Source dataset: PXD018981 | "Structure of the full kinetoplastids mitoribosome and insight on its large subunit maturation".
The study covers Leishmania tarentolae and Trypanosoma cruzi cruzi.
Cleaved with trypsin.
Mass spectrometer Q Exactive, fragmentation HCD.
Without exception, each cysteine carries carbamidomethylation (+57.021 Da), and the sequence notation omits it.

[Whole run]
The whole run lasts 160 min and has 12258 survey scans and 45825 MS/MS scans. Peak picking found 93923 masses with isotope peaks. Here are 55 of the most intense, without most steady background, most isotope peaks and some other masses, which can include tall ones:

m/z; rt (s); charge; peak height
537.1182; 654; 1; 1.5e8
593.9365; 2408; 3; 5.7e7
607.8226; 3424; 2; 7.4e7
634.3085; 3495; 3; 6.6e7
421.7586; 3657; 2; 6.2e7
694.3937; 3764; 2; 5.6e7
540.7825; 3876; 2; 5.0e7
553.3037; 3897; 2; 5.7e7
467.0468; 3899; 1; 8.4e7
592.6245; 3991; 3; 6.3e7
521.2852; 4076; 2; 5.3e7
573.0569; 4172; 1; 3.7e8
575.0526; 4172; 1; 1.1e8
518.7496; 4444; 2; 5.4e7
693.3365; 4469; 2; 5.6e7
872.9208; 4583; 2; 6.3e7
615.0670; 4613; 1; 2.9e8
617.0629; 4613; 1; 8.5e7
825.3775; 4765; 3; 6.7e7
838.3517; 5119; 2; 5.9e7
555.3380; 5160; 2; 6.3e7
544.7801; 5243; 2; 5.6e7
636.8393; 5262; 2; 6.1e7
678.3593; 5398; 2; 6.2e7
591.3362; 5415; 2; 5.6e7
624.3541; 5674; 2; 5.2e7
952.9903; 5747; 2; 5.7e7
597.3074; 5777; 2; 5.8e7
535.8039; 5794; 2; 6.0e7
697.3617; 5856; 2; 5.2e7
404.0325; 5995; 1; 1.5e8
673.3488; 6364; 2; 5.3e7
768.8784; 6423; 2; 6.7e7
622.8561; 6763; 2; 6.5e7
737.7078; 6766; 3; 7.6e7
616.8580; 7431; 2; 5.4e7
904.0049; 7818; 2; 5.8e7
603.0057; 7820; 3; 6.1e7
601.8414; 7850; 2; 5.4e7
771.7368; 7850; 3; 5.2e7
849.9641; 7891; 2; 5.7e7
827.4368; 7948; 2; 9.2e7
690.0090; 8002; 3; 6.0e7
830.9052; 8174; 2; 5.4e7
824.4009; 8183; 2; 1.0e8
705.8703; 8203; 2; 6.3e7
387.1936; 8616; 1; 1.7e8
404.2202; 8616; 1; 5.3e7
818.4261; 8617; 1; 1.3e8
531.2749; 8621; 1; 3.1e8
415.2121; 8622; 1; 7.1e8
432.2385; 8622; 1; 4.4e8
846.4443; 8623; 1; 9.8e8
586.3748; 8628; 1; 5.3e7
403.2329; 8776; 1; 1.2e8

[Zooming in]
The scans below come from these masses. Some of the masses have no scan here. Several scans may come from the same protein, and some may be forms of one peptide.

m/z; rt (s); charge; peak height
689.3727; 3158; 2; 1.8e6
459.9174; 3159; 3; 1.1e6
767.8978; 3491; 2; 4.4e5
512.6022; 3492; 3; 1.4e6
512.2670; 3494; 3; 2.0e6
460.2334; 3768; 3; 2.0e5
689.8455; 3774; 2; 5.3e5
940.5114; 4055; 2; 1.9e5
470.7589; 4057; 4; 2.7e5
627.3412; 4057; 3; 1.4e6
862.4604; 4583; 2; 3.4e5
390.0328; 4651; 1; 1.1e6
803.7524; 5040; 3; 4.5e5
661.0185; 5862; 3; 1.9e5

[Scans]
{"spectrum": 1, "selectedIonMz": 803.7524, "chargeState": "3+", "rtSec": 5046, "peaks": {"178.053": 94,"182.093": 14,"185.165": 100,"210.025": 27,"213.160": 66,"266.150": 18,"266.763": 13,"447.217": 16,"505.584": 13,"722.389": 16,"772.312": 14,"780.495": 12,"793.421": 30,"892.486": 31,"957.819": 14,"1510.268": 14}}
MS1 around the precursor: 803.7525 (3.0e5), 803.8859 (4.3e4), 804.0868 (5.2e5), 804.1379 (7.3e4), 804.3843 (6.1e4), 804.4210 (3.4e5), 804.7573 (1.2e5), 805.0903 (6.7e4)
Peak assignments: 185.17 (a2), 213.16 (b2), 447.22 (y4), 722.39 (y6), 793.42 (y7), 892.49 (y8)
Match: VLENSEGFRTTPSVVAFKGNEK 0.60
From: Heat shock 70-related protein 1, mitochondrial, putative (LtaPh_3024981, A0A640KMB0), if the peptide is right

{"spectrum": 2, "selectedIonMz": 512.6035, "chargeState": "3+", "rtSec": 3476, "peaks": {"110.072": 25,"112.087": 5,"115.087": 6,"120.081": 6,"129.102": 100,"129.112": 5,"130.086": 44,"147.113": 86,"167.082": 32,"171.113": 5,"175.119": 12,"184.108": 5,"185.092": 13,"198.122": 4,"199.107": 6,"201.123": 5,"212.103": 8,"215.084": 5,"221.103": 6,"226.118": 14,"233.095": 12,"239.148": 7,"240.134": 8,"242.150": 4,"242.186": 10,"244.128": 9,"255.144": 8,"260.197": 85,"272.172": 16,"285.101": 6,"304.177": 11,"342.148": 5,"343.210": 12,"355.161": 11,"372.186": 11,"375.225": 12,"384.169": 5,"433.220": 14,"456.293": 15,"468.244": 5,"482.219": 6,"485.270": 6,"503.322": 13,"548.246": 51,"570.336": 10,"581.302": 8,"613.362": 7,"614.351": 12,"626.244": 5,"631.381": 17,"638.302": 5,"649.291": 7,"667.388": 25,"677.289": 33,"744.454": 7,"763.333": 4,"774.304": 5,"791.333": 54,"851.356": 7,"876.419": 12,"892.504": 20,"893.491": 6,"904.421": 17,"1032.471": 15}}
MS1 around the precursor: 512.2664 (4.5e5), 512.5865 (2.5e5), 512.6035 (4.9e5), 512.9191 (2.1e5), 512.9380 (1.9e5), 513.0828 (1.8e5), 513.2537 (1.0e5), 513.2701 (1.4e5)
Peak assignments: 112.09 (imm. R-NH3), 120.08 (imm. F), 129.10 (y1-H2O), 129.11 (a1), 130.09 (y1-NH3), 147.11 (y1), 242.15 (int(IQ)), 242.19 (y2-H2O), 244.13 (int(KD)), 260.20 (y2), 304.18 (b2), 372.19 (int(QKD)), 375.23 (y3), 433.22 (b3), 485.27 (y8-H2O^2+), 503.32 (y4), 548.25 (b4), 613.36 (y5-H2O), 614.35 (y5-NH3), 631.38 (y5), 638.30 (b10^2+), 649.29 (a5), 677.29 (b5), 763.33 (a6), 774.30 (b6-NH3), 791.33 (b6), 876.42 (a7), 904.42 (b7), 1032.47 (b8)
Match: RFEDENIQKDIK picked at isotope +1 0.99
From: a variant or close relative of Heat shock 70-related protein 1, mitochondrial, putative (LtaPh_3024981, A0A640KMB0)

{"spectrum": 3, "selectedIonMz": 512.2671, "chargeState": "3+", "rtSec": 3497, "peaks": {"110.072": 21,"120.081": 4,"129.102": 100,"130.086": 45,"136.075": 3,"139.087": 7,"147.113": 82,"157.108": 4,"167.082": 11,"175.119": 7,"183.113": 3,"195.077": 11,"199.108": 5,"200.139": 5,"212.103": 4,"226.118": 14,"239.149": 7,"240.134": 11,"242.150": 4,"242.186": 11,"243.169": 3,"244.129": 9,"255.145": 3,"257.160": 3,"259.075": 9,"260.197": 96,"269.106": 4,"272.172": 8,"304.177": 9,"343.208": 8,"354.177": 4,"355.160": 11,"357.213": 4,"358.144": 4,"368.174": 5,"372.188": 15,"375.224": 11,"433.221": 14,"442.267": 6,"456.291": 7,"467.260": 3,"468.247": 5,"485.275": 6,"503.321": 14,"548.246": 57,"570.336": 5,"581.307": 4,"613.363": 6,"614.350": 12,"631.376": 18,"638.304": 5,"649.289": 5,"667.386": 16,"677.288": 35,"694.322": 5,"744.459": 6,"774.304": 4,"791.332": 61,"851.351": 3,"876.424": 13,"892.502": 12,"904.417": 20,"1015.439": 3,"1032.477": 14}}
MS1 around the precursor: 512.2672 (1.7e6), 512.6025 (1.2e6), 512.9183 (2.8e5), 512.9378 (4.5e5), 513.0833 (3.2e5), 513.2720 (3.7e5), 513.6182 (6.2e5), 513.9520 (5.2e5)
Peak assignments: 120.08 (imm. F), 129.10 (y1-H2O), 130.09 (y1-NH3), 147.11 (y1), 242.15 (int(IQ)), 242.19 (y2-H2O), 243.17 (y2-NH3), 244.13 (int(KD)), 257.16 (int(QK)), 260.20 (y2), 304.18 (b2), 357.21 (y3-H2O), 372.19 (int(QKD)), 375.22 (y3), 433.22 (b3), 485.28 (y8-H2O^2+), 503.32 (y4), 548.25 (b4), 613.36 (y5-H2O), 614.35 (y5-NH3), 631.38 (y5), 638.30 (b10^2+), 677.29 (b5), 744.46 (y6), 774.30 (b6-NH3), 791.33 (b6), 876.42 (a7), 904.42 (b7), 1032.48 (b8)
Match: RFEDENIQKDIK 0.99
From: a variant or close relative of Heat shock 70-related protein 1, mitochondrial, putative (LtaPh_3024981, A0A640KMB0)
Likely co-fragmented peptide: EMVM[Oxidation]HPQPNLAPR (3+), giving 175.12 (y1), 272.17 (y2), 343.21 (y3), 456.29 (y4), 570.34 (y5), 667.39 (y6), 892.50 (y8)

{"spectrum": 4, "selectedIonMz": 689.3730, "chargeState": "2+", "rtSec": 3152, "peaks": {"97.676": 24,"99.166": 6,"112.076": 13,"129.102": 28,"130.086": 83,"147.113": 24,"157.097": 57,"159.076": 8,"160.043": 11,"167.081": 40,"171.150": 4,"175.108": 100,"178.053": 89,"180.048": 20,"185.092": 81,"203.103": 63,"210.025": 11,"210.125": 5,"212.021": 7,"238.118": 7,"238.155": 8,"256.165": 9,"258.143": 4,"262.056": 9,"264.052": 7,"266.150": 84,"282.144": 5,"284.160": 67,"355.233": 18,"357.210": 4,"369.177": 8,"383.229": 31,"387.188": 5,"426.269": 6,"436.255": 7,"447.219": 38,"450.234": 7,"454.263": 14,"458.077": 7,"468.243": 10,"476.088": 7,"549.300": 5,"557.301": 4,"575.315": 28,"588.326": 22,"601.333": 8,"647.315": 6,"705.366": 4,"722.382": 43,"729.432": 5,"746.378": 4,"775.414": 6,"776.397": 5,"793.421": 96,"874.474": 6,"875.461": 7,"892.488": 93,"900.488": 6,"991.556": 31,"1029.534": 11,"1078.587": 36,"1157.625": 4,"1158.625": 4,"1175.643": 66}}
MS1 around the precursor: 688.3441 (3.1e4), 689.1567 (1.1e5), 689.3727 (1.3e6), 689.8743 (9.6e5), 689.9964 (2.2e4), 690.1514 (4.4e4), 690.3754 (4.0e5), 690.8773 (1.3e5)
Peak assignments: 129.10 (y1-H2O), 130.09 (y1-NH3), 147.11 (y1), 175.11 (a2), 185.09 (b2-H2O), 203.10 (b2), 258.14 (y2-H2O), 266.15 (int(PSV-H2O)), 282.14 (b3-H2O), 284.16 (int(PSV)), 357.21 (int(SVVA)), 369.18 (b4-H2O), 383.23 (int(PSVV)), 387.19 (b4), 447.22 (y4), 454.26 (int(PSVVA)), 468.24 (b5-H2O), 557.30 (y5-H2O), 575.32 (y5), 588.33 (y11^2+), 601.33 (int(PSVVAF)), 722.38 (y6), 775.41 (y7-H2O), 776.40 (y7-NH3), 793.42 (y7), 874.47 (y8-H2O), 875.46 (y8-NH3), 892.49 (y8), 991.56 (y9), 1078.59 (y10), 1157.63 (y11-H2O), 1158.63 (y11-NH3), 1175.64 (y11)
Match: TTPSVVAFKGNEK 0.99
From: Heat shock 70-related protein 1, mitochondrial, putative (LtaPh_3024981, A0A640KMB0)

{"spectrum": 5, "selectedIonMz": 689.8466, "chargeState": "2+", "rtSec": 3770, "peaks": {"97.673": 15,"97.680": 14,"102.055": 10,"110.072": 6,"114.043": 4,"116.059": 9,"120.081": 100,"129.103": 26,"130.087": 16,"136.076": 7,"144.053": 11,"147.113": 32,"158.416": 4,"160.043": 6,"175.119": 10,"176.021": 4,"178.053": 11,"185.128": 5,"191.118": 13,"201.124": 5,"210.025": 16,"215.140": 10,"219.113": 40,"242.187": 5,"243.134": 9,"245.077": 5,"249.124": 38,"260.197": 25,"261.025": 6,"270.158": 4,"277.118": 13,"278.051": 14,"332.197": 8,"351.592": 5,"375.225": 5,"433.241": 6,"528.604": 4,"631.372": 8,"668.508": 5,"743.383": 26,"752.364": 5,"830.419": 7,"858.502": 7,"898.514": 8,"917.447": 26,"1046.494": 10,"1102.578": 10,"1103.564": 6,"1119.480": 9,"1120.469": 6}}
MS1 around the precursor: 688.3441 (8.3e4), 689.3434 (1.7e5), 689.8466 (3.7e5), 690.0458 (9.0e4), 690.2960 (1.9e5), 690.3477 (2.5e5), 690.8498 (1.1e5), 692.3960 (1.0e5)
Relative to scan 3, this peptide measures about 156.10 Da lighter. Shared peaks include that scan's y1, y2, y3 and y5. Moved by the same mass: that scan's b3 to 277.12 (b2 here).
Peak assignments: 102.06 (imm. E), 120.08 (imm. F), 129.10 (y1-H2O), 130.09 (y1-NH3), 147.11 (y1), 242.19 (y2-H2O), 245.08 (int(ED)), 249.12 (a2), 260.20 (y2), 277.12 (b2), 375.23 (y3), 631.37 (y5), 858.50 (y7), 1102.58 (y9), 1119.48 (b9)
Match: FEDENIQKDIK 0.99
From: a variant or close relative of Heat shock 70-related protein 1, mitochondrial, putative (LtaPh_3024981, A0A640KMB0)

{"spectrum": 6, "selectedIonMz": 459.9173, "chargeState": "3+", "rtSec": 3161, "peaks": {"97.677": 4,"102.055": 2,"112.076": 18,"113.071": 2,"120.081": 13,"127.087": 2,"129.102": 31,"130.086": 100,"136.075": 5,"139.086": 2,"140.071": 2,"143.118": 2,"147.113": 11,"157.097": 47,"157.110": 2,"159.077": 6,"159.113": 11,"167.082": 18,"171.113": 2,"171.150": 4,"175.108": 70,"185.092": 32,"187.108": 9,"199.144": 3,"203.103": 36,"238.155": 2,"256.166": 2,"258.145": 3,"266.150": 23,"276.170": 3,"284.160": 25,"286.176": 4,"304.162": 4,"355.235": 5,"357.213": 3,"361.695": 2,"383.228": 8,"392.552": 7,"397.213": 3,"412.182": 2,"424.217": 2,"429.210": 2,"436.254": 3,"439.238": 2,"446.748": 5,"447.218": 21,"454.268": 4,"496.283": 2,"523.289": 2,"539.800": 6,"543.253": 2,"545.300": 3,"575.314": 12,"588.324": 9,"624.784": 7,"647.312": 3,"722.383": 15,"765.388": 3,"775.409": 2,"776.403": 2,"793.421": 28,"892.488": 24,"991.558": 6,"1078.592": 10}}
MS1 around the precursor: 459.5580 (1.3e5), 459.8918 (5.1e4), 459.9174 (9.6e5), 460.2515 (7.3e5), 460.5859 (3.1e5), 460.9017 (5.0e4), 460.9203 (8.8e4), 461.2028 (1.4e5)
The same neutral mass as scan 4, in a different charge state and at about the same time. Recurring here: that scan's y4, y5, y6, y7, y8, y9, y10 and y11^2+.
Peak assignments: 102.06 (imm. E), 120.08 (imm. F), 129.10 (y1-H2O), 130.09 (y1-NH3), 143.12 (int(VA-CO)), 147.11 (y1), 159.11 (int(SV-CO)), 171.11 (int(VA)), 171.15 (int(VV-CO)), 175.11 (a2), 185.09 (b2-H2O), 187.11 (int(SV)), 199.14 (int(VV)), 203.10 (b2), 258.15 (y2-H2O), 266.15 (int(PSV-H2O)), 276.17 (int(FK)), 284.16 (int(PSV)), 286.18 (int(SVV)), 357.21 (int(SVVA)), 361.70 (y6^2+), 383.23 (int(PSVV)), 392.55 (y11^3+), 397.21 (y7^2+), 429.21 (y4-H2O), 446.75 (y8^2+), 447.22 (y4), 454.27 (int(PSVVA)), 496.28 (y9^2+), 539.80 (y10^2+), 575.31 (y5), 588.32 (y11^2+), 722.38 (y6), 775.41 (y7-H2O), 793.42 (y7), 892.49 (y8), 991.56 (y9), 1078.59 (y10)
Match: TTPSVVAFKGNEK 0.99
From: Heat shock 70-related protein 1, mitochondrial, putative (LtaPh_3024981, A0A640KMB0)

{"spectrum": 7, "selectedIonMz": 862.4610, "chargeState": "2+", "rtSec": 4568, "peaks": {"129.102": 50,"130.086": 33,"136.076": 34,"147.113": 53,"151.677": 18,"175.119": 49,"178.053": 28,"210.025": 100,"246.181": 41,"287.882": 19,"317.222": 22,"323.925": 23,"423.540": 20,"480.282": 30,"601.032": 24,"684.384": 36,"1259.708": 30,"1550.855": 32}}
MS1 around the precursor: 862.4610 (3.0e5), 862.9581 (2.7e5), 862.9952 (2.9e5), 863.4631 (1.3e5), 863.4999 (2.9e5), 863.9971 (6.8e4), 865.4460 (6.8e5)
Peak assignments: 129.10 (y1-H2O), 130.09 (y1-NH3), 136.08 (imm. Y), 147.11 (y1), 246.18 (y2), 317.22 (y3), 480.28 (y4), 684.38 (b6)
Match: RQAITNPQSTFYAVK 0.90
From: Heat shock 70-related protein 1, mitochondrial, putative (LtaPh_3024981, A0A640KMB0)

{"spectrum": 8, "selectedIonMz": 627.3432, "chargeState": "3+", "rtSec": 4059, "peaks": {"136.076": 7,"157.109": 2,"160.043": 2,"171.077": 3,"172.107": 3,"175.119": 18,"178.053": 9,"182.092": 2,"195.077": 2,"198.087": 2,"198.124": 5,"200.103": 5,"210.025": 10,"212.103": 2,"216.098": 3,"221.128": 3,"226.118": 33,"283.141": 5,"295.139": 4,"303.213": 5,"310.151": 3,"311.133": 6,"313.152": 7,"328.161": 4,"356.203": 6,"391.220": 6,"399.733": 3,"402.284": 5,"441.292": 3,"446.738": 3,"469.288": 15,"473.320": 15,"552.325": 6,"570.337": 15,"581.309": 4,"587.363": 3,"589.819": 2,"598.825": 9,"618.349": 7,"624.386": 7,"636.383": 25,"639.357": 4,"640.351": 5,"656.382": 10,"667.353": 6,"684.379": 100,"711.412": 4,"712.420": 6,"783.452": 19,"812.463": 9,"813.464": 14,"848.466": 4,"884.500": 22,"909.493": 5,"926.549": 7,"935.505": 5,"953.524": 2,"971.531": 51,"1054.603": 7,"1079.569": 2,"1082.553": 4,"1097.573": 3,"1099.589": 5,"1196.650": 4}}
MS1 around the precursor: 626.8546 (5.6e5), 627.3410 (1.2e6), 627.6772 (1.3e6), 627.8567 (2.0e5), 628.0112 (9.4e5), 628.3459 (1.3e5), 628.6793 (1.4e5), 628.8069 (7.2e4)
Relative to scan 7, the neutral mass is about 156.10 Da heavier. Shared peaks include scan 7's b6. Shifted by that mass: that scan's y1 to 303.21 (y2 here), y2 to 402.28 (y3 here), y3 to 473.32 (y4 here), y4 to 636.38 (y5 here).
Peak assignments: 136.08 (imm. Y), 157.11 (y1-H2O), 175.12 (y1), 198.09 (int(TN-H2O)), 198.12 (int(PQ-CO)), 212.10 (int(NP)), 216.10 (int(TN)), 226.12 (int(PQ)), 295.14 (int(TNP-H2O)), 303.21 (y2), 313.15 (int(TNP)), 356.20 (b3), 391.22 (b7^2+), 402.28 (y3), 441.29 (a4), 446.74 (b8-NH3^2+), 469.29 (b4), 473.32 (y4), 552.33 (b5-H2O), 570.34 (b5), 589.82 (y10-H2O^2+), 598.83 (y10^2+), 636.38 (y5), 656.38 (a6), 667.35 (b6-NH3), 684.38 (b6), 783.45 (y6), 884.50 (y7), 909.49 (b8), 953.52 (y8-H2O), 971.53 (y8), 1079.57 (b10-H2O), 1082.55 (y9-NH3), 1097.57 (b10), 1099.59 (y9), 1196.65 (y10)
Match: RQAITNPQSTFYAVKR 0.99
From: Heat shock 70-related protein 1, mitochondrial, putative (LtaPh_3024981, A0A640KMB0)
Likely co-fragmented peptide: QAGAITSPPAALR (2+), giving 200.10 (b2), 328.16 (b4), 624.39 (y6), 711.41 (y7), 812.46 (y8)

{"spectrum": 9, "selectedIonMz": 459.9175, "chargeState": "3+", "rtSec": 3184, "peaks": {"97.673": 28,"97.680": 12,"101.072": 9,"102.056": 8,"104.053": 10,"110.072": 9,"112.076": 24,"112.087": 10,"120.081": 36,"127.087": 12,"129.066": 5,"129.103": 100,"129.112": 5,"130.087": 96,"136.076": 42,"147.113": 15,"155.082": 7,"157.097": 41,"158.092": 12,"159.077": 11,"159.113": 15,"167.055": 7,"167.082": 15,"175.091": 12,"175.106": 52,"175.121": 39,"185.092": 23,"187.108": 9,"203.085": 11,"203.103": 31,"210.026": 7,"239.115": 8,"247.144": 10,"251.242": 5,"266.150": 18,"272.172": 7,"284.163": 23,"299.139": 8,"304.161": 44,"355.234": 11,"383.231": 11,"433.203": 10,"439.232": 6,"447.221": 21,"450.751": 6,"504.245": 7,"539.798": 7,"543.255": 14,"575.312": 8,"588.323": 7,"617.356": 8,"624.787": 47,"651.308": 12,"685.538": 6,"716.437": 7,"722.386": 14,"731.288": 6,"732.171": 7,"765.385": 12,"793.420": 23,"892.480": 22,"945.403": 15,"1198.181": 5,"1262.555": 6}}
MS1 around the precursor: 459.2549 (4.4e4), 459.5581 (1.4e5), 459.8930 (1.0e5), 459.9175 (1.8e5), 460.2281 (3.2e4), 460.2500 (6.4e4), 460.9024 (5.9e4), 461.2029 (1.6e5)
Same precursor as scan 6 and at about the same time. The peaks in common include scan 6's y1, y4, y5, y6, y7, y8, y10^2+ and y11^2+.
Peak assignments: 102.06 (imm. E), 120.08 (imm. F), 129.10 (y1-H2O), 130.09 (y1-NH3), 147.11 (y1), 175.11 (a2), 185.09 (b2-H2O), 203.10 (b2), 266.15 (int(PSV-H2O)), 284.16 (int(PSV)), 383.23 (int(PSVV)), 447.22 (y4), 539.80 (y10^2+), 575.31 (y5), 588.32 (y11^2+), 722.39 (y6), 793.42 (y7), 892.48 (y8)
Match: TTPSVVAFKGNEK 0.99
From: Heat shock 70-related protein 1, mitochondrial, putative (LtaPh_3024981, A0A640KMB0)

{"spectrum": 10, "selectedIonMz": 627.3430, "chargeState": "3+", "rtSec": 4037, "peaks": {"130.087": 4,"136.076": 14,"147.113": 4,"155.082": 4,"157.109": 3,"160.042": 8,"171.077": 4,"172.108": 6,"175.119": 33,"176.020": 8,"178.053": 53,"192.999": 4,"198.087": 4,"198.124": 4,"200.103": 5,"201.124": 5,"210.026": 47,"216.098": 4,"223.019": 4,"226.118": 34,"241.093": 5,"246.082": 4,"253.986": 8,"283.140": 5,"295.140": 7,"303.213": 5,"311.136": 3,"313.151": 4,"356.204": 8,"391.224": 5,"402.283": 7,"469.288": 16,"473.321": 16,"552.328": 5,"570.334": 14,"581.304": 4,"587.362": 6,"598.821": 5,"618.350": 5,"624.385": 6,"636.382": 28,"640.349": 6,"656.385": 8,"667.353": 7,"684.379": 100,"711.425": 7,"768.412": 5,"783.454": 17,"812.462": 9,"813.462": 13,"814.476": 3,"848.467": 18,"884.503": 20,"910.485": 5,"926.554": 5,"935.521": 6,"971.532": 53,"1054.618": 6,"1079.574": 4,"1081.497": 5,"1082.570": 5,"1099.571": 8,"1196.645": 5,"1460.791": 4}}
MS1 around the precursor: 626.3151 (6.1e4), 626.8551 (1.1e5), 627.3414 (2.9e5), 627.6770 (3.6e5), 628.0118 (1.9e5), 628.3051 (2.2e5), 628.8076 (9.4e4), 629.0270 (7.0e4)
Same precursor as scan 8 and at about the same time. Recurring here: that scan's y3, y4, y5, y6, y7, y8, y10 and y10^2+.
Peak assignments: 136.08 (imm. Y), 157.11 (y1-H2O), 172.11 (int(QA-CO)), 175.12 (y1), 198.09 (int(TN-H2O)), 198.12 (int(PQ-CO)), 200.10 (int(QA)), 216.10 (int(TN)), 226.12 (int(PQ)), 295.14 (int(TNP-H2O)), 303.21 (y2), 313.15 (int(TNP)), 356.20 (b3), 391.22 (b7^2+), 402.28 (y3), 469.29 (b4), 473.32 (y4), 552.33 (b5-H2O), 570.33 (b5), 598.82 (y10^2+), 636.38 (y5), 656.39 (a6), 667.35 (b6-NH3), 684.38 (b6), 783.45 (y6), 884.50 (y7), 971.53 (y8), 1079.57 (b10-H2O), 1082.57 (y9-NH3), 1196.65 (y10)
Match: RQAITNPQSTFYAVKR 0.99
From: Heat shock 70-related protein 1, mitochondrial, putative (LtaPh_3024981, A0A640KMB0)

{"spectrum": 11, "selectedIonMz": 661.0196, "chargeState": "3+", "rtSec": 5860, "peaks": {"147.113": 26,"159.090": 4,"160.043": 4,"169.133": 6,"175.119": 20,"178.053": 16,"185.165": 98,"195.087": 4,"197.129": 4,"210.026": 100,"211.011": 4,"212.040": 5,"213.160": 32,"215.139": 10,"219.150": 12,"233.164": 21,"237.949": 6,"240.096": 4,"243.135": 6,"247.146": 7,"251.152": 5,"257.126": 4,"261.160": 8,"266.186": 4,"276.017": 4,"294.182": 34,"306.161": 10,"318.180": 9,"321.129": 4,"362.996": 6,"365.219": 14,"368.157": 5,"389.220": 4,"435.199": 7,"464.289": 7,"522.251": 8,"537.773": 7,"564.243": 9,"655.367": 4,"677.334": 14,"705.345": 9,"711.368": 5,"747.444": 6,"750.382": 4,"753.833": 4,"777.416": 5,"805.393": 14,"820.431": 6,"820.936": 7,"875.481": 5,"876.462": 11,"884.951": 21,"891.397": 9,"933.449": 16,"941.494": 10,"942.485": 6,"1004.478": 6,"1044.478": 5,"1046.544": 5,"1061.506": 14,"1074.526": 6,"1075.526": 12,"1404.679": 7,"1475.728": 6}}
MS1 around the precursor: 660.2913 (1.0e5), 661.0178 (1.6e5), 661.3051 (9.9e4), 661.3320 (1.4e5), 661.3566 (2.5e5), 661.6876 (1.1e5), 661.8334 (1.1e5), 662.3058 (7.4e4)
Peak assignments: 147.11 (y1), 185.17 (a2), 213.16 (b2), 294.18 (y2), 318.18 (int(VAF)), 365.22 (y3), 464.29 (y4), 655.37 (y12^2+), 711.37 (y13-NH3^2+), 747.44 (y7), 750.38 (b14-H2O^2+), 820.43 (y15^2+), 820.94 (y15^2+ 13C), 884.95 (y16^2+), 941.49 (y17^2+)
Match: VLENSEGFRTTPSVVAFK 0.99
From: Heat shock 70-related protein 1, mitochondrial, putative (LtaPh_3024981, A0A640KMB0)

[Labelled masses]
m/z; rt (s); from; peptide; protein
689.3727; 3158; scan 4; TTPSVVAFKGNEK; Heat shock 70-related protein 1, mitochondrial, putative (A0A640KMB0)
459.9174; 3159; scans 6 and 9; TTPSVVAFKGNEK; Heat shock 70-related protein 1, mitochondrial, putative (A0A640KMB0)
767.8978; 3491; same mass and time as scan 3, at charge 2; RFEDENIQKDIK; a variant or close relative of Heat shock 70-related protein 1, mitochondrial, putative (A0A640KMB0)
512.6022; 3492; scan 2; RFEDENIQKDIK picked at isotope +1; a variant or close relative of Heat shock 70-related protein 1, mitochondrial, putative (A0A640KMB0)
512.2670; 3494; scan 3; RFEDENIQKDIK; a variant or close relative of Heat shock 70-related protein 1, mitochondrial, putative (A0A640KMB0)
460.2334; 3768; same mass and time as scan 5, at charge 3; FEDENIQKDIK; a variant or close relative of Heat shock 70-related protein 1, mitochondrial, putative (A0A640KMB0)
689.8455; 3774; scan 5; FEDENIQKDIK; a variant or close relative of Heat shock 70-related protein 1, mitochondrial, putative (A0A640KMB0)
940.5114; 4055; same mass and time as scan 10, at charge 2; RQAITNPQSTFYAVKR; Heat shock 70-related protein 1, mitochondrial, putative (A0A640KMB0)
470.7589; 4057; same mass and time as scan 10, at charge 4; RQAITNPQSTFYAVKR; Heat shock 70-related protein 1, mitochondrial, putative (A0A640KMB0)
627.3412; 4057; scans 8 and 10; RQAITNPQSTFYAVKR; Heat shock 70-related protein 1, mitochondrial, putative (A0A640KMB0)
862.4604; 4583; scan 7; RQAITNPQSTFYAVK; Heat shock 70-related protein 1, mitochondrial, putative (A0A640KMB0)
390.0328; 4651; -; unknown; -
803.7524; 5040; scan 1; VLENSEGFRTTPSVVAFKGNEK (uncertain); Heat shock 70-related protein 1, mitochondrial, putative (A0A640KMB0), if the peptide is right
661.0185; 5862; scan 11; VLENSEGFRTTPSVVAFK; Heat shock 70-related protein 1, mitochondrial, putative (A0A640KMB0)

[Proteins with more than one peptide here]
- Scans 2, 3, 4, 5, 6, 7, 8, 9, 10 and 11: 6 peptides of Heat shock 70-related protein 1, mitochondrial, putative (LtaPh_3024981, A0A640KMB0) or of its close relatives. Scan 1 may belong here too.